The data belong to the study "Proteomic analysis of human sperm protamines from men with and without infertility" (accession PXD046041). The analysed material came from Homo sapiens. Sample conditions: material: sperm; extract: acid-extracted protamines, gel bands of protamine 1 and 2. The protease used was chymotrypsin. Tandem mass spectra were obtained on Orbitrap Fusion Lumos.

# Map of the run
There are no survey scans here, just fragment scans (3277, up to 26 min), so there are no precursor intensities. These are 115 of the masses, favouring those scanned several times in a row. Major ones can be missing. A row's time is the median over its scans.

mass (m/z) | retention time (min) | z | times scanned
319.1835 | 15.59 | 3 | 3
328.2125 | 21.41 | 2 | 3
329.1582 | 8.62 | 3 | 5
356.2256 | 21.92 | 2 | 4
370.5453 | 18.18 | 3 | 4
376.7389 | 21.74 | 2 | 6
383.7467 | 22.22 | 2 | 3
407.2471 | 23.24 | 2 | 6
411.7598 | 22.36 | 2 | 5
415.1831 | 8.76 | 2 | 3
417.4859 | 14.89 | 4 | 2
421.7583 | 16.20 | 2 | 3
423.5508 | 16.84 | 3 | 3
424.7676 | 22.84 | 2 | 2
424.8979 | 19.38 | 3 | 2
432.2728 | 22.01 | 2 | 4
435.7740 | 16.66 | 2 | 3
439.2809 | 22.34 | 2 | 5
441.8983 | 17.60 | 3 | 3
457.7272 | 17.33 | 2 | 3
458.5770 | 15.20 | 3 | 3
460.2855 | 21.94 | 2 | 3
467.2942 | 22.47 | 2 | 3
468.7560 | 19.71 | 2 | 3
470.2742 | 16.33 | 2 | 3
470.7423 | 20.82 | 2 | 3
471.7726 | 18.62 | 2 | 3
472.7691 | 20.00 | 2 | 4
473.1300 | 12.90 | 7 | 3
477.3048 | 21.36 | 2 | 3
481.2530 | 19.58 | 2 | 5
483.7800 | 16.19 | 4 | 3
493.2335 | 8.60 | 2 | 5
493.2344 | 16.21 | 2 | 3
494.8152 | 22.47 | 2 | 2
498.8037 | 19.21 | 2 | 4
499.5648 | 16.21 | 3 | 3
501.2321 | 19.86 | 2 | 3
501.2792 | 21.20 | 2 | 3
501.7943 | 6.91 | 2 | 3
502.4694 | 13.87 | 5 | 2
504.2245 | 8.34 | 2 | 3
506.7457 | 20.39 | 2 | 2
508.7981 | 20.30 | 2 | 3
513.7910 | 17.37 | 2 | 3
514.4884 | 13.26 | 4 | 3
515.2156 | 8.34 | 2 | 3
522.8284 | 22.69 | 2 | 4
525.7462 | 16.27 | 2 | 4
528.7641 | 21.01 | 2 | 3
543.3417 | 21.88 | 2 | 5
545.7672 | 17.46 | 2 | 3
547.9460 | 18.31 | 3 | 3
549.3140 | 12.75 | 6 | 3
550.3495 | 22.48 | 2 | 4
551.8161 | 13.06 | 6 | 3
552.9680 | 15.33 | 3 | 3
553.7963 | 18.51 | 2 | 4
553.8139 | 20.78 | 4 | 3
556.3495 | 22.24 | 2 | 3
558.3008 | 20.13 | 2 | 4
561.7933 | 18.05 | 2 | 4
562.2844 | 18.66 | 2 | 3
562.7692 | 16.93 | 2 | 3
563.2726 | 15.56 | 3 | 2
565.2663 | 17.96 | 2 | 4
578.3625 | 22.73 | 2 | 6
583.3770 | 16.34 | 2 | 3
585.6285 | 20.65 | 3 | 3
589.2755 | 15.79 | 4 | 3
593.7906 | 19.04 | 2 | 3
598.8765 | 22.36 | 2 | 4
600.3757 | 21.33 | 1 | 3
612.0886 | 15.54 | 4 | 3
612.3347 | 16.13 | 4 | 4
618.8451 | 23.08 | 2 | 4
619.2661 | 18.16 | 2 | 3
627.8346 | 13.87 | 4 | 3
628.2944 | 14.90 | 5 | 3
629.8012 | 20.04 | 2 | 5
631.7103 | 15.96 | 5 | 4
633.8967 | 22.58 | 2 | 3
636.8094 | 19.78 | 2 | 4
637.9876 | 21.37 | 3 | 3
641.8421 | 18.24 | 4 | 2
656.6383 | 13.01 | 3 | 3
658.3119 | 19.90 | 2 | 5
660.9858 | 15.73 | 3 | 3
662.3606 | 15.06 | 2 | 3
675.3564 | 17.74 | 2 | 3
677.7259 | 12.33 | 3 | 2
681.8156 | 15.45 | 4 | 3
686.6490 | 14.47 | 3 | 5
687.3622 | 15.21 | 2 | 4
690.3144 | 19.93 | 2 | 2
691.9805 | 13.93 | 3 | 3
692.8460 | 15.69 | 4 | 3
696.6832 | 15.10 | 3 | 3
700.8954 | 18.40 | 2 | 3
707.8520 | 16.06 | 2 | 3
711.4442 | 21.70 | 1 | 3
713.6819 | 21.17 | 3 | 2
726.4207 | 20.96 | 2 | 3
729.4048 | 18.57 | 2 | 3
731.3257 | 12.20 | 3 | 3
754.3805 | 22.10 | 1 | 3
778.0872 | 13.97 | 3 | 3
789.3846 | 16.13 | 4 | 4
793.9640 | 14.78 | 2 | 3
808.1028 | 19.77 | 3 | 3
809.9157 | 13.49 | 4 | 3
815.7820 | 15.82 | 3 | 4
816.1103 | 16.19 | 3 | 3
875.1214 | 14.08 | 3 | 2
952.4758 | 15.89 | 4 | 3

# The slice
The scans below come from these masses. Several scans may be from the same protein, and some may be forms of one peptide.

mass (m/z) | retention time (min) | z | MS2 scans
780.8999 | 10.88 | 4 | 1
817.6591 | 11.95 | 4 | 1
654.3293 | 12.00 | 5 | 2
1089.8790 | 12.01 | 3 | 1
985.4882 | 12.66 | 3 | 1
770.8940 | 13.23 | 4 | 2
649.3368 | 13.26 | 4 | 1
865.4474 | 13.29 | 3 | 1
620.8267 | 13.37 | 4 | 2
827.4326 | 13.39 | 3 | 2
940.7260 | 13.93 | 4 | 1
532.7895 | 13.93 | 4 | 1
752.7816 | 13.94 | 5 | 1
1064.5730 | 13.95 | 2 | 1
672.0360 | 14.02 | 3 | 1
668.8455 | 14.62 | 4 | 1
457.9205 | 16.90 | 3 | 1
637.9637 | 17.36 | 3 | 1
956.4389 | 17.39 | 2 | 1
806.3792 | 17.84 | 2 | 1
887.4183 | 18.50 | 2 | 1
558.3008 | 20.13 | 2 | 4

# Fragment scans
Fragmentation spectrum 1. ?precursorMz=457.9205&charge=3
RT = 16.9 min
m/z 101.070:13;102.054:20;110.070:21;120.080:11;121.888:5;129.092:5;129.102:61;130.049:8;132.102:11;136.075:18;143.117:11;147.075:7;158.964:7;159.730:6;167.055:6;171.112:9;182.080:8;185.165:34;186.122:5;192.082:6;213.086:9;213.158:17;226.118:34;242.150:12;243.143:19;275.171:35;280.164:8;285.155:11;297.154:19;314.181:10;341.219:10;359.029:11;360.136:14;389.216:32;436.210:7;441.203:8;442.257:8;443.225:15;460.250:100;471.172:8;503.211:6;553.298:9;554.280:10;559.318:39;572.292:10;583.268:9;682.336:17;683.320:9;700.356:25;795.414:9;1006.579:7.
Top hit: VLQTEELVANKQ (prob. 99%)
From: Semenogelin-1 (SEMG1, P04279)
Fragment assignments: 147.075 is y1 | 275.171 is y2 | 389.216 is y3 | 460.250 is y4 | 559.318 is y5 | 280.164 is y5(2+) | 213.158 is b2 | 341.219 is b3 | 442.257 is b4 | 700.356 is b6 | 130.049 is y1-NH3 | 443.225 is y4-NH3 | 553.298 is b5-H2O | 554.280 is b5-NH3 | 682.336 is b6-H2O | 683.320 is b6-NH3 | 795.414 is b7-H2O | 185.165 is a2 | 143.117 is internal VA-CO | 171.112 is internal VA | 242.150 is internal LQ | 243.143 is internal NK | 285.155 is internal VAN | 314.181 is internal ANK | 101.070 is imm. Q | 102.054 is imm. E

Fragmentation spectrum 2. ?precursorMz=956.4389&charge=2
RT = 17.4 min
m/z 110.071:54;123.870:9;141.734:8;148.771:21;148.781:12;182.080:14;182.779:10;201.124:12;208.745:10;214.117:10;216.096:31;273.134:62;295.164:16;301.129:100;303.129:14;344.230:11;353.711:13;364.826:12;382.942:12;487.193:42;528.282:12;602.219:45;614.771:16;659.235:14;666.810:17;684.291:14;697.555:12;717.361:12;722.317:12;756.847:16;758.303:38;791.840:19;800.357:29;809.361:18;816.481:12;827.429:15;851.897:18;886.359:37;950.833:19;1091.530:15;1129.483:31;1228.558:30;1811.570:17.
Top hit: HYGEN[+0.9840]GVQKDVSQSSIY (prob. 99%)
From: Semenogelin-1 (SEMG1, P04279)
Fragment assignments: 182.080 is y1 | 295.164 is y2 | 301.129 is b2 | 487.193 is b4 | 602.219 is b5 | 659.235 is b6 | 758.303 is b7 | 886.359 is b8 | 1129.483 is b10 | 1228.558 is b11 | 614.771 is b11(2+) | 722.317 is b13(2+) | 809.361 is b15(2+) | 756.847 is b14-H2O(2+) | 800.357 is b15-H2O(2+) | 273.134 is a2 | 201.124 is internal SI | 216.096 is internal SQ | 303.129 is internal SQS | 110.071 is imm. H

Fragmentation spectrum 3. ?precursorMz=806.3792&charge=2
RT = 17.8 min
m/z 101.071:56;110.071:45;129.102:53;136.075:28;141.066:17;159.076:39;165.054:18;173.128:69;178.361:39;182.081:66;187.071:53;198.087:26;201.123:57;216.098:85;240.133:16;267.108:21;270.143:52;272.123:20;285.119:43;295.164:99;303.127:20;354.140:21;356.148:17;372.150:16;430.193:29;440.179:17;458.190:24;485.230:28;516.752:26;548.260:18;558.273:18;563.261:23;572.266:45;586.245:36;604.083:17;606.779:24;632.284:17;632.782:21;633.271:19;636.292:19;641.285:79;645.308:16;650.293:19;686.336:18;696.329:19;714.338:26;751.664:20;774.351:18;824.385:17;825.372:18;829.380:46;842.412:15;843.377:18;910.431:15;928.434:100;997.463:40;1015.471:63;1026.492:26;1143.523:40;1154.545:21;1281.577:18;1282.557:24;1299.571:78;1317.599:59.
Relative to scan 2, this peptide measures about 300.12 Da lighter. The peaks in common include that scan's y1 and y2. Moved by the same mass, divided by the ion's charge: scan 2's b4 to 187.071 (b2 here), b7 to 458.190 (b5 here), b8 to 586.245 (b6 here), b11 to 928.434 (b9 here), b13(2+) to 572.266 (b11(2+) here).
Top hit: GEN[+0.9840]GVQKDVSQSSIY (prob. 95%)
From: Semenogelin-1 (SEMG1, P04279)
Fragment assignments: 182.081 is y1 | 295.164 is y2 | 187.071 is b2 | 458.190 is b5 | 586.245 is b6 | 714.338 is b7 | 928.434 is b9 | 1015.471 is b10 | 1143.523 is b11 | 572.266 is b11(2+) | 1317.599 is b13 | 440.179 is b5-H2O | 696.329 is b7-H2O | 910.431 is b9-H2O | 997.463 is b10-H2O | 563.261 is b11-H2O(2+) | 606.779 is b12-H2O(2+) | 1299.571 is b13-H2O | 650.293 is b13-H2O(2+) | 159.076 is a2 | 430.193 is a5 | 173.128 is internal SI-CO | 198.087 is internal SQ-H2O | 201.123 is internal SI | 216.098 is internal SQ | 272.123 is internal N[+0.9840]GV | 285.119 is internal SQS-H2O | 303.127 is internal SQS | 101.071 is imm. Q | 136.075 is imm. Y

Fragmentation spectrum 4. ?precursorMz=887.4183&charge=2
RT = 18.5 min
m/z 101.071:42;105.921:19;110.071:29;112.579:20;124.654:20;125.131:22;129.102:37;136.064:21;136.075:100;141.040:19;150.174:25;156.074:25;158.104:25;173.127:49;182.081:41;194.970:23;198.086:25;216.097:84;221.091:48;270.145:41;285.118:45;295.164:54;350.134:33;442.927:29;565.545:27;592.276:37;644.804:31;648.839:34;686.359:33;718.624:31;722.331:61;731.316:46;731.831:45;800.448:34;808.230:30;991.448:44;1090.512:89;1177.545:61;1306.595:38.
Compared with scan 2, the neutral mass is about 138.04 Da lighter. Shared peaks include scan 2's y1 and y2. Shifted by that mass: that scan's b10 to 991.448 (b9 here), b11 to 1090.512 (b10 here).
Top hit: YGENGVQKDVSQSSIY (prob. 90%)
From: Semenogelin-1 (SEMG1, P04279)
Fragment assignments: 182.081 is y1 | 295.164 is y2 | 221.091 is b2 | 350.134 is b3 | 991.448 is b9 | 1090.512 is b10 | 1177.545 is b11 | 731.831 is b14-NH3(2+) | 101.071 is imm. Q | 136.075 is imm. Y

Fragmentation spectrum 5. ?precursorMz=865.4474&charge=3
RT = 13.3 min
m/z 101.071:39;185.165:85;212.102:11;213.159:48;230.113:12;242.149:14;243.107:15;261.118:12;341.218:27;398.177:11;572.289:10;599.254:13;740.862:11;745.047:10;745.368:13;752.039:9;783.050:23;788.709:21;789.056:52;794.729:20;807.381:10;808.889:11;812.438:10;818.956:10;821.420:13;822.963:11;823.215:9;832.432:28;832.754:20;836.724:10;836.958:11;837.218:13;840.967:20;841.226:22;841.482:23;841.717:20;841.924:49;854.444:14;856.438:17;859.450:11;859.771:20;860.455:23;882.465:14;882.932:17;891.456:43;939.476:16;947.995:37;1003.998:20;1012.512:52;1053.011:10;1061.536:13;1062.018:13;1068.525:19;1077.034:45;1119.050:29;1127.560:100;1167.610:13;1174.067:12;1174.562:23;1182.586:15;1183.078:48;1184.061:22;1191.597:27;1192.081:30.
Against scan 1, the neutral mass is about 1222.58 Da heavier. The peaks in common include scan 1's b2 and b3. Shifted by that mass, divided by the ion's charge: scan 1's y5(2+) to 891.456 (y15(2+) here).
Top hit: VLQTEELVANKQQRETKNSHQN (prob. 99%)
From: Semenogelin-1 (SEMG1, P04279)
Fragment assignments: 261.118 is y2 | 398.177 is y3 | 243.107 is y4(2+) | 599.254 is y5 | 841.924 is y14(2+) | 891.456 is y15(2+) | 947.995 is y16(2+) | 1012.512 is y17(2+) | 1077.034 is y18(2+) | 1127.560 is y19(2+) | 752.039 is y19(3+) | 1191.597 is y20(2+) | 794.729 is y20(3+) | 213.159 is b2 | 341.218 is b3 | 1167.610 is b20(2+) | 740.862 is y12-NH3(2+) | 882.932 is y15-NH3(2+) | 939.476 is y16-NH3(2+) | 1003.998 is y17-NH3(2+) | 1068.525 is y18-NH3(2+) | 1119.050 is y19-NH3(2+) | 1182.586 is y20-H2O(2+) | 1183.078 is y20-NH3(2+) | 185.165 is a2 | 859.450 is p-H2O(3+) | 859.771 is p-NH3(3+) | 212.102 is internal QT-H2O | 230.113 is internal QT | 242.149 is internal LQ | 101.071 is imm. Q

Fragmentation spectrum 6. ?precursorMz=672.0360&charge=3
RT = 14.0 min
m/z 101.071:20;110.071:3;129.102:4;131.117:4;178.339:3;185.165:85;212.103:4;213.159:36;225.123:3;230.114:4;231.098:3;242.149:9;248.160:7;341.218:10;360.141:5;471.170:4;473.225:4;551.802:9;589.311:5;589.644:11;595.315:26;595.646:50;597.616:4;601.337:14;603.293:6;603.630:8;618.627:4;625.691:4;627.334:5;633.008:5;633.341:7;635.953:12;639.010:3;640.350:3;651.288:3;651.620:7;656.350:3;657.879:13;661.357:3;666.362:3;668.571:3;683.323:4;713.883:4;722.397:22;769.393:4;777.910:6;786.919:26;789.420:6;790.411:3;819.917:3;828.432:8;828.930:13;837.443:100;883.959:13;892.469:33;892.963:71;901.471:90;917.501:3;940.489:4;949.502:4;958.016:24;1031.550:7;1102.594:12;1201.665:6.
Against scan 5, this peptide measures about 580.23 Da lighter. Recurring here: scan 5's b2 and b3. Moved by the same mass, divided by the ion's charge: scan 5's y14(2+) to 551.802 (y9(2+) here), y15(2+) to 601.337 (y10(2+) here), y16(2+) to 657.879 (y11(2+) here), y17(2+) to 722.397 (y12(2+) here), y18(2+) to 786.919 (y13(2+) here).
Top hit: VLQTEELVANKQQRETK (prob. 99%)
From: Semenogelin-1 (SEMG1, P04279)
Fragment assignments: 248.160 is y2 | 661.357 is y5 | 789.420 is y6 | 1031.550 is y8 | 1102.594 is y9 | 551.802 is y9(2+) | 1201.665 is y10 | 601.337 is y10(2+) | 657.879 is y11(2+) | 722.397 is y12(2+) | 786.919 is y13(2+) | 837.443 is y14(2+) | 901.471 is y15(2+) | 958.016 is y16(2+) | 639.010 is y16(3+) | 213.159 is b2 | 341.218 is b3 | 129.102 is y1-H2O | 713.883 is y12-NH3(2+) | 777.910 is y13-H2O(2+) | 828.432 is y14-H2O(2+) | 828.930 is y14-NH3(2+) | 892.469 is y15-H2O(2+) | 892.963 is y15-NH3(2+) | 949.502 is y16-NH3(2+) | 683.323 is b6-NH3 | 185.165 is a2 | 666.362 is p-NH3(3+) | 212.103 is internal QT-H2O | 230.114 is internal QT | 231.098 is internal TE | 242.149 is internal LQ | 360.141 is internal TEE | 473.225 is internal TEEL | 101.071 is imm. Q

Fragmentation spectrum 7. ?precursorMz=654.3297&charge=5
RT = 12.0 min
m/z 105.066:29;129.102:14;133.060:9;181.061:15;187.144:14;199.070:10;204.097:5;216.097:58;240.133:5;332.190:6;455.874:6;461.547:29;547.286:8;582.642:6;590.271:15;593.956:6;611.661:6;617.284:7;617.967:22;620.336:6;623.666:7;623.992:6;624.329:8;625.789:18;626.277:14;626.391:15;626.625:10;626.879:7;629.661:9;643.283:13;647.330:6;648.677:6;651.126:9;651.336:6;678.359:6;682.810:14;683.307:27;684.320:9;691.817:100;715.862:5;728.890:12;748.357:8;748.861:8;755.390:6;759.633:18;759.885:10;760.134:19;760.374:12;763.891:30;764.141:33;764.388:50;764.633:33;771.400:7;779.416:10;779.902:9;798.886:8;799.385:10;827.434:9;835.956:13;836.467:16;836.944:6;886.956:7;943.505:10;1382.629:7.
Top hit: SQTEEKAQGKSQKQITIPSQEQEHSQKAN (prob. 90%)
From: Semenogelin-1 (SEMG1, P04279)
Fragment assignments: 133.060 is y1 | 204.097 is y2 | 332.190 is y3 | 547.286 is y5 | 643.283 is y11(2+) | 1382.629 is y12 | 691.817 is y12(2+) | 461.547 is y12(3+) | 748.357 is y13(2+) | 798.886 is y14(2+) | 216.097 is b2 | 715.862 is b13(2+) | 779.902 is b14(2+) | 886.956 is b16(2+) | 943.505 is b17(2+) | 682.810 is y12-H2O(2+) | 683.307 is y12-NH3(2+) | 199.070 is b2-NH3 | 827.434 is b15-H2O(2+) | 748.861 is y13(2+) M+1 | 799.385 is y14(2+) M+1

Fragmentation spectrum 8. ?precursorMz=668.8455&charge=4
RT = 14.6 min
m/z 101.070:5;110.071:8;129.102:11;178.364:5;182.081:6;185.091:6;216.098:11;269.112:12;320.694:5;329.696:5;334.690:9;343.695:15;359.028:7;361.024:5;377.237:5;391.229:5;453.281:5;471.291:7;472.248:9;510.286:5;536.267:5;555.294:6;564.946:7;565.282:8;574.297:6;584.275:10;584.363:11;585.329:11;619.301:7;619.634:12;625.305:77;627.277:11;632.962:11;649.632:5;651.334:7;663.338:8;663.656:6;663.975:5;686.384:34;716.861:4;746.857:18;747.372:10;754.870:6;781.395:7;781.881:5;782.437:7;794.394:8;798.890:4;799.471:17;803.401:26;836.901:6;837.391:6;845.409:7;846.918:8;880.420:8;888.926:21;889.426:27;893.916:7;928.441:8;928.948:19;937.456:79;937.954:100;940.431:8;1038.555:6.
Top hit: SQKQITIPSQEQEHSQKANKISY (prob. 99%)
From: Semenogelin-1 (SEMG1, P04279)
Fragment assignments: 182.081 is y1 | 269.112 is y2 | 510.286 is y4 | 1038.555 is y9 | 716.861 is y12(2+) | 845.409 is y14(2+) | 888.926 is y15(2+) | 937.456 is y16(2+) | 625.305 is y16(3+) | 216.098 is b2 | 472.248 is b4 | 585.329 is b5 | 686.384 is b6 | 343.695 is b6(2+) | 799.471 is b7 | 836.901 is y14-NH3(2+) | 880.420 is y15-NH3(2+) | 928.441 is y16-H2O(2+) | 928.948 is y16-NH3(2+) | 334.690 is b6-H2O(2+) | 782.437 is b7-NH3 | 391.229 is b7-H2O(2+) | 185.091 is internal PS | 471.291 is internal KQIT | 101.070 is imm. Q | 110.071 is imm. H | 889.426 is y15(2+) M+1 | 937.954 is y16(2+) M+1

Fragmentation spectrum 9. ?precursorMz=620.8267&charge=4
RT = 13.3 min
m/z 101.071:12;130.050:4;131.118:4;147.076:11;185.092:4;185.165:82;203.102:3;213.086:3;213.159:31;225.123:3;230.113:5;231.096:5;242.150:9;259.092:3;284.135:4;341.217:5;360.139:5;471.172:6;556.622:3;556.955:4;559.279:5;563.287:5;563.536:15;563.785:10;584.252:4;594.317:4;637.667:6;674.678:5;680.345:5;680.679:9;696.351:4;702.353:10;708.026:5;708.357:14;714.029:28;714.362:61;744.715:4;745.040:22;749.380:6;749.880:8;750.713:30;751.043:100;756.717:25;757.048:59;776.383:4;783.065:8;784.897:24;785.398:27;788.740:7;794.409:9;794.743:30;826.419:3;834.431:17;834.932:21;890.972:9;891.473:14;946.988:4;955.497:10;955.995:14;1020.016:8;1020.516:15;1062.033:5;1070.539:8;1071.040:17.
Relative to scan 5, the neutral mass is about 114.04 Da lighter. The peaks in common include that scan's b2 and b3. Moved by the same mass, divided by the ion's charge: scan 5's y2 to 147.076 (y1 here), y3 to 284.135 (y2 here), y14(2+) to 784.897 (y13(2+) here), y15(2+) to 834.431 (y14(2+) here), y16(2+) to 890.972 (y15(2+) here).
Top hit: VLQTEELVANKQQRETKNSHQ (prob. 99%)
From: Semenogelin-1 (SEMG1, P04279)
Fragment assignments: 147.076 is y1 | 284.135 is y2 | 749.380 is y12(2+) | 784.897 is y13(2+) | 834.431 is y14(2+) | 556.622 is y14(3+) | 890.972 is y15(2+) | 594.317 is y15(3+) | 955.497 is y16(2+) | 1020.016 is y17(2+) | 680.345 is y17(3+) | 1070.539 is y18(2+) | 714.029 is y18(3+) | 756.717 is y19(3+) | 794.409 is y20(3+) | 213.159 is b2 | 341.217 is b3 | 130.050 is y1-NH3 | 776.383 is y13-NH3(2+) | 946.988 is y16-NH3(2+) | 1062.033 is y18-NH3(2+) | 185.165 is a2 | 203.102 is internal TE-CO | 213.086 is internal TE-H2O | 230.113 is internal QT | 231.096 is internal TE | 242.150 is internal LQ | 259.092 is internal EE | 360.139 is internal TEE | 101.071 is imm. Q | 556.955 is y14(3+) M+1 | 680.679 is y17(3+) M+1 | 714.362 is y18(3+) M+1 | 749.880 is y12(2+) M+1 | 757.048 is y19(3+) M+1 | 785.398 is y13(2+) M+1 | 834.932 is y14(2+) M+1 | 891.473 is y15(2+) M+1 | 955.995 is y16(2+) M+1 | 1020.516 is y17(2+) M+1 | 1071.040 is y18(2+) M+1

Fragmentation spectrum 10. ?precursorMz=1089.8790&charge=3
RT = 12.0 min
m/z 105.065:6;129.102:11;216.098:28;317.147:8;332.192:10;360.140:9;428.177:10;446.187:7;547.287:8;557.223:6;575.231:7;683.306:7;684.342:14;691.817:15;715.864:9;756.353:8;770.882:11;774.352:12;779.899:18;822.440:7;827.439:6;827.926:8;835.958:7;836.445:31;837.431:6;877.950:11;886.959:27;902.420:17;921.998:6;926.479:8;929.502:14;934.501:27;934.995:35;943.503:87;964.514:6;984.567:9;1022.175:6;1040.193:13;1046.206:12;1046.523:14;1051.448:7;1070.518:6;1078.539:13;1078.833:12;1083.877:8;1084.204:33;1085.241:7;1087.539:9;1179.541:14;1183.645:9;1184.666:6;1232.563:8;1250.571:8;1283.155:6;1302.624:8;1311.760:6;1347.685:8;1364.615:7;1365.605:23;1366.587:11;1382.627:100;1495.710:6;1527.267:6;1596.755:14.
The same neutral mass as scan 7, in a different charge state and at about the same time. The peaks in common include scan 7's b13(2+), b14(2+), b16(2+), b17(2+), y3, y5, y12 and y12(2+).
Top hit: SQTEEKAQGKSQKQITIPSQEQEHSQKAN (prob. 99%)
From: Semenogelin-1 (SEMG1, P04279)
Fragment assignments: 332.192 is y3 | 547.287 is y5 | 684.342 is y6 | 1382.627 is y12 | 691.817 is y12(2+) | 1495.710 is y13 | 1596.755 is y14 | 1283.155 is y23(2+) | 216.098 is b2 | 317.147 is b3 | 446.187 is b4 | 575.231 is b5 | 774.352 is b7 | 902.420 is b8 | 1087.539 is b10 | 1302.624 is b12 | 715.864 is b13(2+) | 779.899 is b14(2+) | 836.445 is b15(2+) | 886.959 is b16(2+) | 943.503 is b17(2+) | 1364.615 is y12-H2O | 1365.605 is y12-NH3 | 683.306 is y12-NH3(2+) | 428.177 is b4-H2O | 557.223 is b5-H2O | 756.353 is b7-H2O | 1070.518 is b10-NH3 | 770.882 is b14-H2O(2+) | 827.439 is b15-H2O(2+) | 827.926 is b15-NH3(2+) | 877.950 is b16-H2O(2+) | 934.501 is b17-H2O(2+) | 934.995 is b17-NH3(2+) | 1083.877 is p-H2O(3+) | 1084.204 is p-NH3(3+) | 360.140 is internal TEE

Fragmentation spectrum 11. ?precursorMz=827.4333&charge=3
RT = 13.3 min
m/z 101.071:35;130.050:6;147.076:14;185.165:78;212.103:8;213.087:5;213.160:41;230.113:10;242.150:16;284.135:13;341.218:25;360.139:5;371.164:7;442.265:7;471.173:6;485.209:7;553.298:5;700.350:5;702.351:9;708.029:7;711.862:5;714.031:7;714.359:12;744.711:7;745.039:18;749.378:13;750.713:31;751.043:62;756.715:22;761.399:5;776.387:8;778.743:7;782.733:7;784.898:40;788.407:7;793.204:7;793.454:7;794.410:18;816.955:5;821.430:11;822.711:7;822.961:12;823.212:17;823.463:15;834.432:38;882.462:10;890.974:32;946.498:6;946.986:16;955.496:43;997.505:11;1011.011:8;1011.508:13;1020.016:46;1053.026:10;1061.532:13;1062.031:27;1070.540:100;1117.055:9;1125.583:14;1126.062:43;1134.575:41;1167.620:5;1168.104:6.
The same neutral mass as scan 9, at another charge and at about the same time. The peaks in common include that scan's y14(2+), y15(2+), y16(2+), y17(2+), y18(2+), y18(3+), y19(3+) and y20(3+).
Top hit: VLQTEELVANKQQRETKNSHQ (prob. 99%)
From: Semenogelin-1 (SEMG1, P04279)
Fragment assignments: 147.076 is y1 | 284.135 is y2 | 371.164 is y3 | 485.209 is y4 | 714.359 is y6 | 749.378 is y12(2+) | 784.898 is y13(2+) | 834.432 is y14(2+) | 890.974 is y15(2+) | 955.496 is y16(2+) | 1020.016 is y17(2+) | 1070.540 is y18(2+) | 714.031 is y18(3+) | 1134.575 is y19(2+) | 756.715 is y19(3+) | 794.410 is y20(3+) | 213.160 is b2 | 341.218 is b3 | 442.265 is b4 | 700.350 is b6 | 1167.620 is b20(2+) | 130.050 is y1-NH3 | 776.387 is y13-NH3(2+) | 882.462 is y15-NH3(2+) | 946.498 is y16-H2O(2+) | 946.986 is y16-NH3(2+) | 1011.011 is y17-H2O(2+) | 1011.508 is y17-NH3(2+) | 1061.532 is y18-H2O(2+) | 1062.031 is y18-NH3(2+) | 1126.062 is y19-NH3(2+) | 553.298 is b5-H2O | 185.165 is a2 | 821.430 is p-H2O(3+) | 212.103 is internal QT-H2O | 230.113 is internal QT | 242.150 is internal LQ | 360.139 is internal TEE | 101.071 is imm. Q

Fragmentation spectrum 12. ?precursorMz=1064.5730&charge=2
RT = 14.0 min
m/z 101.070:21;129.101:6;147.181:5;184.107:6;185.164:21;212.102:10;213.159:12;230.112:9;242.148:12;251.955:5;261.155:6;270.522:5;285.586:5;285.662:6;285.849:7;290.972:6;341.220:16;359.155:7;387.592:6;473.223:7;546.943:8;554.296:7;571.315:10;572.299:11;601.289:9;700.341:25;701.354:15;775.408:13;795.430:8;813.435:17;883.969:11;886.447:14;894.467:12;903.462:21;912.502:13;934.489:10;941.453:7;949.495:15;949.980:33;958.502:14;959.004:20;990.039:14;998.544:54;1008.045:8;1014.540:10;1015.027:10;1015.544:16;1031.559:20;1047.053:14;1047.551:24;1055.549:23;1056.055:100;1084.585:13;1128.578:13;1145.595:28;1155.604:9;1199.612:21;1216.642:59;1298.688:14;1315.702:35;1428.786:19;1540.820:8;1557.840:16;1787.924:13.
Compared with scan 6, the neutral mass is about 114.05 Da heavier. Recurring here: that scan's b2 and b3. Shifted by that mass: scan 6's y5 to 775.408 (y6 here), y6 to 903.462 (y7 here), y8 to 1145.595 (y9 here), y9 to 1216.642 (y10 here), y10 to 1315.702 (y11 here).
Top hit: VLQTEELVANKQQRETKN (prob. 99%)
From: Semenogelin-1 (SEMG1, P04279)
Fragment assignments: 261.155 is y2 | 775.408 is y6 | 903.462 is y7 | 1031.559 is y8 | 1145.595 is y9 | 1216.642 is y10 | 1315.702 is y11 | 1428.786 is y12 | 1557.840 is y13 | 1787.924 is y15 | 894.467 is y15(2+) | 958.502 is y16(2+) | 1015.027 is y17(2+) | 213.159 is b2 | 341.220 is b3 | 571.315 is b5 | 700.341 is b6 | 813.435 is b7 | 912.502 is b8 | 883.969 is b15(2+) | 934.489 is b16(2+) | 998.544 is b17(2+) | 886.447 is y7-NH3 | 1014.540 is y8-NH3 | 1128.578 is y9-NH3 | 1199.612 is y10-NH3 | 1298.688 is y11-NH3 | 1540.820 is y13-NH3 | 949.495 is y16-H2O(2+) | 949.980 is y16-NH3(2+) | 795.430 is b7-H2O | 990.039 is b17-NH3(2+) | 185.164 is a2 | 1055.549 is p-H2O(2+) | 1056.055 is p-NH3(2+) | 212.102 is internal QT-H2O | 230.112 is internal QT | 242.148 is internal LQ | 359.155 is internal QTE | 473.223 is internal TEEL | 101.070 is imm. Q | 959.004 is y16(2+) M+1

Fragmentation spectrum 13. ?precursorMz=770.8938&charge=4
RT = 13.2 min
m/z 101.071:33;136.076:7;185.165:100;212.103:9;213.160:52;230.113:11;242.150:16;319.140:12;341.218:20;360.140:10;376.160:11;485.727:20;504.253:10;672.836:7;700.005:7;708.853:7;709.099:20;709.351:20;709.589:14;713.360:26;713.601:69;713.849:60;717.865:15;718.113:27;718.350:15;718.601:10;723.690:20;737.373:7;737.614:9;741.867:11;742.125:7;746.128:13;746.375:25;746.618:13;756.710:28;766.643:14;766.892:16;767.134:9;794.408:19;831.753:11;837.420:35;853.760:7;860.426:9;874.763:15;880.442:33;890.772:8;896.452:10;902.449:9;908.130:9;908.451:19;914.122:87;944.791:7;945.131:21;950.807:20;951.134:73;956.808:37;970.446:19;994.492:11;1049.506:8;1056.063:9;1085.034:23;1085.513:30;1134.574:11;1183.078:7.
Top hit: VLQTEELVANKQQRETKN[+0.9840]SHQNKGHY (prob. 35%) / VLQTEELVAN[+0.9840]KQQRETKNSHQNKGHY (prob. 30%) / VLQTEELVANKQQ[+0.9840]RETKNSHQNKGHY (prob. 15%) / VLQTEELVANKQ[+0.9840]QRETKNSHQNKGHY (prob. 10%)
The doubt is over which residue is modified.
From: Semenogelin-1 (SEMG1, P04279)
Fragment assignments, assuming the first: 319.140 is y2 | 376.160 is y3 | 504.253 is y4 | 970.446 is y8 | 485.727 is y8(2+) | 1049.506 is y17(2+) | 700.005 is y17(3+) | 1085.034 is y18(2+) | 723.690 is y18(3+) | 1134.574 is y19(2+) | 756.710 is y19(3+) | 794.408 is y20(3+) | 837.420 is y21(3+) | 880.442 is y22(3+) | 914.122 is y23(3+) | 956.808 is y24(3+) | 994.492 is y25(3+) | 746.128 is y25(4+) | 213.160 is b2 | 341.218 is b3 | 1056.063 is b18(2+) | 185.165 is a2 | 766.643 is p-NH3(4+) | 212.103 is internal QT-H2O | 230.113 is internal QT | 242.150 is internal LQ | 360.140 is internal TEE | 101.071 is imm. Q | 136.076 is imm. Y | 746.375 is y25(4+) M+1 | 766.892 is p-NH3(4+) M+1

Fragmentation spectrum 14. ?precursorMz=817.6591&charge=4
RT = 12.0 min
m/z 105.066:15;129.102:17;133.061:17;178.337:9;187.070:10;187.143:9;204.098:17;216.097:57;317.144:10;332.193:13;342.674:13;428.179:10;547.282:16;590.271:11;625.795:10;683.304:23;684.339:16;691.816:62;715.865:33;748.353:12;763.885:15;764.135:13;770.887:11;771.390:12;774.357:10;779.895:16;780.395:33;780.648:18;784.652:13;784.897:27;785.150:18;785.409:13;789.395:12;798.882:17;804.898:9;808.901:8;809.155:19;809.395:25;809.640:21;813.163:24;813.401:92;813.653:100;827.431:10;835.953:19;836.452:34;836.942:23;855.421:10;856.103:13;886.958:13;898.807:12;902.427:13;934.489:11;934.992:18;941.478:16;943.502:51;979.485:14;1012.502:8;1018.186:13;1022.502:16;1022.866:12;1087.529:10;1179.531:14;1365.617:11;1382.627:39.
The same neutral mass as scan 7, at another charge and at about the same time. Shared peaks include scan 7's y1, y2, y3, y5, y12, y12(2+), y13(2+) and y14(2+).
Top hit: SQTEEKAQGKSQKQITIPSQEQEHSQKAN (prob. 99%)
From: Semenogelin-1 (SEMG1, P04279)
Fragment assignments: 133.061 is y1 | 204.098 is y2 | 332.193 is y3 | 547.282 is y5 | 684.339 is y6 | 342.674 is y6(2+) | 1382.627 is y12 | 691.816 is y12(2+) | 748.353 is y13(2+) | 798.882 is y14(2+) | 855.421 is y15(2+) | 789.395 is y21(3+) | 941.478 is y25(3+) | 1018.186 is y27(3+) | 763.885 is y27(4+) | 216.097 is b2 | 317.144 is b3 | 774.357 is b7 | 902.427 is b8 | 1087.529 is b10 | 715.865 is b13(2+) | 779.895 is b14(2+) | 886.958 is b16(2+) | 943.502 is b17(2+) | 979.485 is b26(3+) | 187.070 is y2-NH3 | 1365.617 is y12-NH3 | 683.304 is y12-NH3(2+) | 428.179 is b4-H2O | 770.887 is b14-H2O(2+) | 771.390 is b14-NH3(2+) | 827.431 is b15-H2O(2+) | 934.489 is b17-H2O(2+) | 934.992 is b17-NH3(2+) | 813.163 is p-H2O(4+) | 764.135 is y27(4+) M+1

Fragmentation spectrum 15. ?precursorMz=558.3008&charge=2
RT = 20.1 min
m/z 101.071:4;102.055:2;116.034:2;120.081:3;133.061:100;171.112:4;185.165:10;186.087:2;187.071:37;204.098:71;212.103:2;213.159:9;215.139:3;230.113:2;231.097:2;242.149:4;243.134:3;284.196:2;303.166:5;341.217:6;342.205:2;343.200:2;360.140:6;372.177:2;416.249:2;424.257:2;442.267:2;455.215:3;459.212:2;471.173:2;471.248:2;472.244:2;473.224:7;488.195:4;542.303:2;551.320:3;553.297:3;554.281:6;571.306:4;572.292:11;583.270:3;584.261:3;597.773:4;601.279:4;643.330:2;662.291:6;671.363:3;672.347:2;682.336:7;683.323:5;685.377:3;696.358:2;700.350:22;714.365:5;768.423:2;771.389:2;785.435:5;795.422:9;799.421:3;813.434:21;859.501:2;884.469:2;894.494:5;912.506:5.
Relative to scan 1, this peptide measures about 256.15 Da lighter. Shared peaks include that scan's b2, b3, b4 and b6. Moved by the same mass: that scan's y3 to 133.061 (y1 here), y4 to 204.098 (y2 here), y5 to 303.166 (y3 here).
Top hit: VLQTEELVAN (prob. 99%)
From: Semenogelin-1 (SEMG1, P04279)
Fragment assignments: 133.061 is y1 | 204.098 is y2 | 303.166 is y3 | 416.249 is y4 | 213.159 is b2 | 341.217 is b3 | 442.267 is b4 | 571.306 is b5 | 700.350 is b6 | 813.434 is b7 | 912.506 is b8 | 116.034 is y1-NH3 | 186.087 is y2-H2O | 187.071 is y2-NH3 | 424.257 is b4-H2O | 553.297 is b5-H2O | 554.281 is b5-NH3 | 682.336 is b6-H2O | 683.323 is b6-NH3 | 795.422 is b7-H2O | 894.494 is b8-H2O | 185.165 is a2 | 785.435 is a7 | 171.112 is internal VA | 212.103 is internal QT-H2O | 215.139 is internal EL-CO | 230.113 is internal QT | 231.097 is internal TE | 242.149 is internal LQ | 243.134 is internal EL | 284.196 is internal LVA | 360.140 is internal TEE | 372.177 is internal EEL | 471.248 is internal EELV | 473.224 is internal TEEL | 488.195 is internal QTEE | 101.071 is imm. Q | 102.055 is imm. E

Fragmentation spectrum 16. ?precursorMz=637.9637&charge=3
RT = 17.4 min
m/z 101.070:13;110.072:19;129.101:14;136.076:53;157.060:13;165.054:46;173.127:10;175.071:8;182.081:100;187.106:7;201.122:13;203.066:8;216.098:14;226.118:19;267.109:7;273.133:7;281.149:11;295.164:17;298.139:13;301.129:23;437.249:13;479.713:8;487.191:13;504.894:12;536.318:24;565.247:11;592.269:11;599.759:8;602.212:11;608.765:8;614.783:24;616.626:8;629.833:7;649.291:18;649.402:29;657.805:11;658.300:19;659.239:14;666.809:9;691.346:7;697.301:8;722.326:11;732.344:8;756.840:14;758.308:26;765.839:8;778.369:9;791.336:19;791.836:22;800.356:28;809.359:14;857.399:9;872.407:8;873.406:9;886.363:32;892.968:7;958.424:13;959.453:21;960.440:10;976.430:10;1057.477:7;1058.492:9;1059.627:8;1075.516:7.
Same neutral mass as scan 2, in a different charge state and at about the same time. The peaks in common include scan 2's b6, b7, b8, b11(2+), b13(2+), b15(2+), y1 and y2.
Top hit: HYGEN[+0.9840]GVQKDVSQSSIY (prob. 98%)
From: Semenogelin-1 (SEMG1, P04279)
Fragment assignments: 182.081 is y1 | 295.164 is y2 | 592.269 is y16(3+) | 301.129 is b2 | 487.191 is b4 | 602.212 is b5 | 659.239 is b6 | 758.308 is b7 | 886.363 is b8 | 565.247 is b10(2+) | 614.783 is b11(2+) | 658.300 is b12(2+) | 722.326 is b13(2+) | 765.839 is b14(2+) | 809.359 is b15(2+) | 649.291 is b12-H2O(2+) | 756.840 is b14-H2O(2+) | 800.356 is b15-H2O(2+) | 273.133 is a2 | 157.060 is internal SS-H2O | 173.127 is internal SI-CO | 175.071 is internal SS | 187.106 is internal VS | 201.122 is internal SI | 216.098 is internal SQ | 101.070 is imm. Q | 110.072 is imm. H | 136.076 is imm. Y

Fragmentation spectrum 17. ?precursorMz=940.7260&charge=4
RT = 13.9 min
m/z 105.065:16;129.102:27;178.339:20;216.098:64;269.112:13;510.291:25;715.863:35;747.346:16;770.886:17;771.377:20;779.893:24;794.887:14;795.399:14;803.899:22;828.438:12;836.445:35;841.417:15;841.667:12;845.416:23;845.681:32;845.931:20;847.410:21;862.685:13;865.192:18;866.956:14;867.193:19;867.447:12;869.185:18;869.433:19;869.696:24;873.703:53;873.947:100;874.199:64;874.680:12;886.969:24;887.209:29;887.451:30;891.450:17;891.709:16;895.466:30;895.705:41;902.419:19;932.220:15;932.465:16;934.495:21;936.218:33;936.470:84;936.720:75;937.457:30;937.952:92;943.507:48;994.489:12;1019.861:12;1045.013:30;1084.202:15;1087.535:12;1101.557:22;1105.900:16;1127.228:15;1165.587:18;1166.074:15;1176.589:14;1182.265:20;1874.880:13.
Against scan 10, the neutral mass is about 492.26 Da heavier. Recurring here: that scan's b2, b8, b10, b13(2+), b14(2+), b15(2+), b16(2+) and b17(2+). Moved by the same mass, divided by the ion's charge: scan 10's y6 to 1176.589 (y10 here), y12 to 1874.880 (y16 here), y12(2+) to 937.952 (y16(2+) here).
Top hit: SQTEEKAQGKSQKQITIPSQEQEHSQKAN[+0.9840]KISY (prob. 55%) / SQTEEKAQGKSQKQITIPSQEQEHSQ[+0.9840]KANKISY (prob. 20%) / SQTEEKAQGKSQKQITIPSQEQ[+0.9840]EHSQKANKISY (prob. 5%) / SQTEEKAQGKSQKQITIPSQ[+0.9840]EQEHSQKANKISY (prob. 5%)
The doubt is over which residue is modified.
From: Semenogelin-1 (SEMG1, P04279)
Fragment assignments, assuming the first: 269.112 is y2 | 510.291 is y4 | 1176.589 is y10 | 1874.880 is y16 | 937.952 is y16(2+) | 994.489 is y17(2+) | 1045.013 is y18(2+) | 1101.557 is y19(2+) | 1165.587 is y20(2+) | 934.495 is y24(3+) | 1019.861 is y27(3+) | 1182.265 is y31(3+) | 216.098 is b2 | 902.419 is b8 | 1087.535 is b10 | 715.863 is b13(2+) | 779.893 is b14(2+) | 836.445 is b15(2+) | 886.969 is b16(2+) | 943.507 is b17(2+) | 1084.202 is b29(3+) | 770.886 is b14-H2O(2+) | 771.377 is b14-NH3(2+) | 936.218 is p-H2O(4+) | 936.470 is p-NH3(4+) | 936.720 is p-NH3(4+) M+1

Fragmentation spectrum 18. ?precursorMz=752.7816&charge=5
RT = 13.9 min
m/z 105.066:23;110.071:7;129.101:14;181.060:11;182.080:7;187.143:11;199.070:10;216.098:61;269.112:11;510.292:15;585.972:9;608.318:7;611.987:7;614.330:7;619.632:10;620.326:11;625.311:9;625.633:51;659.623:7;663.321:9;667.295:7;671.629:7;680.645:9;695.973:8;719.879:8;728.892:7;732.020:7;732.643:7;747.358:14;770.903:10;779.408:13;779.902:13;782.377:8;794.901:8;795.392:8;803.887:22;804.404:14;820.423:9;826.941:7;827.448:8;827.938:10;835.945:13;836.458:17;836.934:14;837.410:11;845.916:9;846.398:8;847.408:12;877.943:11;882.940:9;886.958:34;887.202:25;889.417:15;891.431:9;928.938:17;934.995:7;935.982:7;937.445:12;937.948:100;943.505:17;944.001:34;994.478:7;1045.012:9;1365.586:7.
Against scan 10, this peptide measures about 492.26 Da heavier. Shared peaks include that scan's b2, b14(2+), b16(2+) and b17(2+). Moved by the same mass, divided by the ion's charge: scan 10's y12(2+) to 937.948 (y16(2+) here).
Top hit: SQTEEKAQGKSQKQITIPSQEQEHSQKAN[+0.9840]KISY (prob. 65%) / SQTEEKAQGKSQKQITIPSQEQEHSQ[+0.9840]KANKISY (prob. 5%) / SQTEEKAQGKSQKQITIPSQEQ[+0.9840]EHSQKANKISY (prob. 5%) / SQTEEKAQGKSQKQITIPSQ[+0.9840]EQEHSQKANKISY (prob. 5%)
The doubt is over which residue is modified.
From: Semenogelin-1 (SEMG1, P04279)
Fragment assignments, assuming the first: 182.080 is y1 | 269.112 is y2 | 510.292 is y4 | 625.311 is y5 | 845.916 is y14(2+) | 889.417 is y15(2+) | 937.948 is y16(2+) | 625.633 is y16(3+) | 994.478 is y17(2+) | 663.321 is y17(3+) | 1045.012 is y18(2+) | 216.098 is b2 | 779.902 is b14(2+) | 886.958 is b16(2+) | 943.505 is b17(2+) | 928.938 is y16-H2O(2+) | 199.070 is b2-NH3 | 770.903 is b14-H2O(2+) | 827.448 is b15-H2O(2+) | 827.938 is b15-NH3(2+) | 877.943 is b16-H2O(2+) | 934.995 is b17-NH3(2+) | 110.071 is imm. H | 944.001 is b17(2+) M+1

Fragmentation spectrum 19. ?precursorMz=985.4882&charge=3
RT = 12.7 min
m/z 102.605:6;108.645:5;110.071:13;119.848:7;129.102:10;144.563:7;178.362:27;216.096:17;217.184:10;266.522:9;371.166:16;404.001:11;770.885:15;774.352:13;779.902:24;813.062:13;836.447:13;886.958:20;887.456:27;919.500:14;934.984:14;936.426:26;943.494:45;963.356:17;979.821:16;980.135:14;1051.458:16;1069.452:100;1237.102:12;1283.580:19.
Against scan 14, the neutral mass is about 313.16 Da lighter. Shared peaks include that scan's b2, b7, b14(2+), b16(2+) and b17(2+). Moved by the same mass: that scan's y6 to 371.166 (y3 here), y12 to 1069.452 (y9 here).
Top hit: SQTEEKAQGKSQKQITIPSQEQEHSQ (prob. 90%)
From: Semenogelin-1 (SEMG1, P04279)
Fragment assignments: 371.166 is y3 | 1069.452 is y9 | 1283.580 is y11 | 216.096 is b2 | 774.352 is b7 | 779.902 is b14(2+) | 836.447 is b15(2+) | 886.958 is b16(2+) | 943.494 is b17(2+) | 1051.458 is y9-H2O | 770.885 is b14-H2O(2+) | 934.984 is b17-NH3(2+) | 979.821 is p-NH3(3+) | 110.071 is imm. H | 887.456 is b16(2+) M+1

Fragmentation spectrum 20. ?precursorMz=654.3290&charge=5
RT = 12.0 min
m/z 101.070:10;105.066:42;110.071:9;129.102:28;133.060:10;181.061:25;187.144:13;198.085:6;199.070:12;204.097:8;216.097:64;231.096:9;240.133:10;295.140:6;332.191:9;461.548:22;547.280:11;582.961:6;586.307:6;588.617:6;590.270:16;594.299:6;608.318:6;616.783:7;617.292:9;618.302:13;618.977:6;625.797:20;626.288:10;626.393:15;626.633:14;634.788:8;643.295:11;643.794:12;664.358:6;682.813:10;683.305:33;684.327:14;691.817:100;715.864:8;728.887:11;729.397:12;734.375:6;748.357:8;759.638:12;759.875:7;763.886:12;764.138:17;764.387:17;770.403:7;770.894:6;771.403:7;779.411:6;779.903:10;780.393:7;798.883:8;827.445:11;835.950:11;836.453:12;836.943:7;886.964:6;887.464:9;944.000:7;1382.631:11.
The same neutral mass as scan 14, at another charge and at about the same time. Shared peaks include scan 14's y1, y2, y3, y5, y12, y12(2+), y13(2+) and y14(2+).
Top hit: SQTEEKAQGKSQKQITIPSQEQEHSQKAN (prob. 90%)
From: Semenogelin-1 (SEMG1, P04279)
Fragment assignments: 133.060 is y1 | 204.097 is y2 | 332.191 is y3 | 547.280 is y5 | 643.295 is y11(2+) | 1382.631 is y12 | 691.817 is y12(2+) | 461.548 is y12(3+) | 748.357 is y13(2+) | 798.883 is y14(2+) | 770.403 is y20(3+) | 216.097 is b2 | 715.864 is b13(2+) | 779.903 is b14(2+) | 886.964 is b16(2+) | 634.788 is y11-NH3(2+) | 682.813 is y12-H2O(2+) | 683.305 is y12-NH3(2+) | 198.085 is b2-H2O | 199.070 is b2-NH3 | 770.894 is b14-H2O(2+) | 827.445 is b15-H2O(2+) | 231.096 is internal TE | 101.070 is imm. Q | 110.071 is imm. H | 643.794 is y11(2+) M+1 | 887.464 is b16(2+) M+1

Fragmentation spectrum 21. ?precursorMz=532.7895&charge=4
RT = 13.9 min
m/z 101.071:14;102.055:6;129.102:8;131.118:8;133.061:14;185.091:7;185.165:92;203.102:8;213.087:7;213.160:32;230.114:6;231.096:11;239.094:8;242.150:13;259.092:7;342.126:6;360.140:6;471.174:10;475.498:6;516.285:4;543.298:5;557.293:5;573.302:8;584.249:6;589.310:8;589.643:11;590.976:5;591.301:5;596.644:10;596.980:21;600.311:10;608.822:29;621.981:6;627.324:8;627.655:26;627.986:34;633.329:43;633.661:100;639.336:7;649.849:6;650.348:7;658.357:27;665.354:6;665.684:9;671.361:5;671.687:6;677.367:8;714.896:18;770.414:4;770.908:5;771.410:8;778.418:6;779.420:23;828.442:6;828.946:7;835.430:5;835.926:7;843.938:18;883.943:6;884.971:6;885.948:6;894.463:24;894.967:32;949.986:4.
Relative to scan 6, the neutral mass is about 114.04 Da heavier. Recurring here: scan 6's b2. Shifted by that mass, divided by the ion's charge: scan 6's y9(2+) to 608.822 (y10(2+) here), y10(2+) to 658.357 (y11(2+) here), y11(2+) to 714.896 (y12(2+) here), y12(2+) to 779.420 (y13(2+) here), y13(2+) to 843.938 (y14(2+) here).
Top hit: VLQTEELVANKQQRETKN (prob. 99%)
From: Semenogelin-1 (SEMG1, P04279)
Fragment assignments: 133.061 is y1 | 516.285 is y8(2+) | 573.302 is y9(2+) | 608.822 is y10(2+) | 658.357 is y11(2+) | 714.896 is y12(2+) | 779.420 is y13(2+) | 843.938 is y14(2+) | 894.463 is y15(2+) | 596.644 is y15(3+) | 639.336 is y16(3+) | 213.160 is b2 | 677.367 is b12(2+) | 589.643 is b15(3+) | 600.311 is y10-NH3(2+) | 649.849 is y11-NH3(2+) | 770.414 is y13-H2O(2+) | 770.908 is y13-NH3(2+) | 835.430 is y14-NH3(2+) | 885.948 is y15-NH3(2+) | 949.986 is y16-NH3(2+) | 185.165 is a2 | 203.102 is internal TE-CO | 213.087 is internal TE-H2O | 230.114 is internal QT | 231.096 is internal TE | 242.150 is internal LQ | 259.092 is internal EE | 342.126 is internal TEE-H2O | 360.140 is internal TEE | 101.071 is imm. Q | 102.055 is imm. E | 596.980 is y15(3+) M+1 | 650.348 is y11-NH3(2+) M+1 | 771.410 is y13-NH3(2+) M+1 | 835.926 is y14-NH3(2+) M+1 | 894.967 is y15(2+) M+1

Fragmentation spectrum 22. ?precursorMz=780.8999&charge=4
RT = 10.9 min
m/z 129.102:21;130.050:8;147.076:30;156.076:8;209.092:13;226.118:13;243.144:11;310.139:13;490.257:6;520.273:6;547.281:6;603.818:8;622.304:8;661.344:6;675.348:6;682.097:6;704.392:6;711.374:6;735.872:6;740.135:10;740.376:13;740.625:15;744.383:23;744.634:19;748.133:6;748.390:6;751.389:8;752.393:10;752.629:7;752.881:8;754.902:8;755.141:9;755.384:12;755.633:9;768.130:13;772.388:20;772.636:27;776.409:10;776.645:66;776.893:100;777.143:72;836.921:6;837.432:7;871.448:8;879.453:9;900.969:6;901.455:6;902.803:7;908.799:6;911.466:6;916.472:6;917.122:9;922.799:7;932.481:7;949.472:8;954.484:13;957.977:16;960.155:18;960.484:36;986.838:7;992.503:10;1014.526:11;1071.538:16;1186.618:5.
Top hit: NKNQHQTKNLNQDQQHGRKANKISYQ (prob. 90%)
From: Semenogelin-1 (SEMG1, P04279)
Fragment assignments: 147.076 is y1 | 310.139 is y2 | 752.393 is y6 | 836.921 is y14(2+) | 900.969 is y15(2+) | 957.977 is y16(2+) | 1014.526 is y17(2+) | 1071.538 is y18(2+) | 879.453 is y22(3+) | 960.155 is y24(3+) | 243.144 is b2 | 622.304 is b5 | 490.257 is b8(2+) | 547.281 is b9(2+) | 603.818 is b10(2+) | 908.799 is b23(3+) | 130.050 is y1-NH3 | 949.472 is y16-NH3(2+) | 226.118 is b2-NH3 | 901.455 is b15-H2O(2+) | 776.409 is p-H2O(4+) | 776.645 is p-NH3(4+) | 776.893 is p-NH3(4+) M+1 | 777.143 is p-NH3(4+) M+2 | 960.484 is y24(3+) M+1

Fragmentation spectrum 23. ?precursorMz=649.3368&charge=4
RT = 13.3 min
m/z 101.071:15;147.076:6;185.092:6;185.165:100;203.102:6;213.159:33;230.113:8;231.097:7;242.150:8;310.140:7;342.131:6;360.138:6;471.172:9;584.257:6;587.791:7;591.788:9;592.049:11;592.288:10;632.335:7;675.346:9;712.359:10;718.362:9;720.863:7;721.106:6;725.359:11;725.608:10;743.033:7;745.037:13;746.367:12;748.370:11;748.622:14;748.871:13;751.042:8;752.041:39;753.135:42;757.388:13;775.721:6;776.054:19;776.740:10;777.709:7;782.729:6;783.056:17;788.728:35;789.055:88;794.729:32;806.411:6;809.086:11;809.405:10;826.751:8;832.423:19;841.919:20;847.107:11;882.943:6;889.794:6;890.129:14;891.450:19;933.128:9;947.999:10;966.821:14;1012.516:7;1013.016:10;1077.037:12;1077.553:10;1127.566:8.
The same neutral mass as scan 5, at another charge and at about the same time. Recurring here: scan 5's y14(2+), y15(2+), y16(2+), y17(2+), y18(2+), y19(2+), y19(3+) and y20(3+).
Top hit: VLQTEELVANKQQRETKNSHQN (prob. 90%)
From: Semenogelin-1 (SEMG1, P04279)
Fragment assignments: 841.919 is y14(2+) | 891.450 is y15(2+) | 947.999 is y16(2+) | 632.335 is y16(3+) | 1012.516 is y17(2+) | 675.346 is y17(3+) | 1077.037 is y18(2+) | 718.362 is y18(3+) | 1127.566 is y19(2+) | 752.041 is y19(3+) | 794.729 is y20(3+) | 832.423 is y21(3+) | 213.159 is b2 | 882.943 is y15-NH3(2+) | 185.165 is a2 | 342.131 is internal TEE-H2O | 360.138 is internal TEE | 101.071 is imm. Q | 1013.016 is y17(2+) M+1

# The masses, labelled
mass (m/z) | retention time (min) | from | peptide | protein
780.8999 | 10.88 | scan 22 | NKNQHQTKNLNQDQQHGRKANKISYQ | SEMG1
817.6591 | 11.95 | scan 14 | SQTEEKAQGKSQKQITIPSQEQEHSQKAN | SEMG1
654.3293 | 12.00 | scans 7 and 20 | SQTEEKAQGKSQKQITIPSQEQEHSQKAN | SEMG1
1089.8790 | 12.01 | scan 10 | SQTEEKAQGKSQKQITIPSQEQEHSQKAN | SEMG1
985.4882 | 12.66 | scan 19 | SQTEEKAQGKSQKQITIPSQEQEHSQ | SEMG1
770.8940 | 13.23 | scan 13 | VLQTEELVANKQQRETKN[+0.9840]SHQNKGHY (site uncertain) | SEMG1
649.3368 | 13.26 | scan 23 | VLQTEELVANKQQRETKNSHQN | SEMG1
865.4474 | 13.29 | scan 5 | VLQTEELVANKQQRETKNSHQN | SEMG1
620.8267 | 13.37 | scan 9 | VLQTEELVANKQQRETKNSHQ | SEMG1
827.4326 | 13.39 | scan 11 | VLQTEELVANKQQRETKNSHQ | SEMG1
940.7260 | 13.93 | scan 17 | SQTEEKAQGKSQKQITIPSQEQEHSQKAN[+0.9840]KISY (site uncertain) | SEMG1
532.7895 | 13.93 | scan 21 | VLQTEELVANKQQRETKN | SEMG1
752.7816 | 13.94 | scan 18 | SQTEEKAQGKSQKQITIPSQEQEHSQKAN[+0.9840]KISY (site uncertain) | SEMG1
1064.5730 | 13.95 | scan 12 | VLQTEELVANKQQRETKN | SEMG1
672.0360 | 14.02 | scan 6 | VLQTEELVANKQQRETK | SEMG1
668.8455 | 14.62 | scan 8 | SQKQITIPSQEQEHSQKANKISY | SEMG1
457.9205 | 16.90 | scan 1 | VLQTEELVANKQ | SEMG1
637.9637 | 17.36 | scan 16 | HYGEN[+0.9840]GVQKDVSQSSIY | SEMG1
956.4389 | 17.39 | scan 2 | HYGEN[+0.9840]GVQKDVSQSSIY | SEMG1
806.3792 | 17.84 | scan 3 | GEN[+0.9840]GVQKDVSQSSIY | SEMG1
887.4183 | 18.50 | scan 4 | YGENGVQKDVSQSSIY | SEMG1
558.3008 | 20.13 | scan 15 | VLQTEELVAN | SEMG1

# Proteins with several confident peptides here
- Scans 1, 2, 3, 4, 5, 6, 7, 8, 9, 10, 11, 12, 13, 14, 15, 16, 17, 18, 19, 20, 21, 22 and 23: 15 peptides of Semenogelin-1 (SEMG1, P04279). These scans cover residues 195-220, 264-289 and 299-348 of its 462 residues.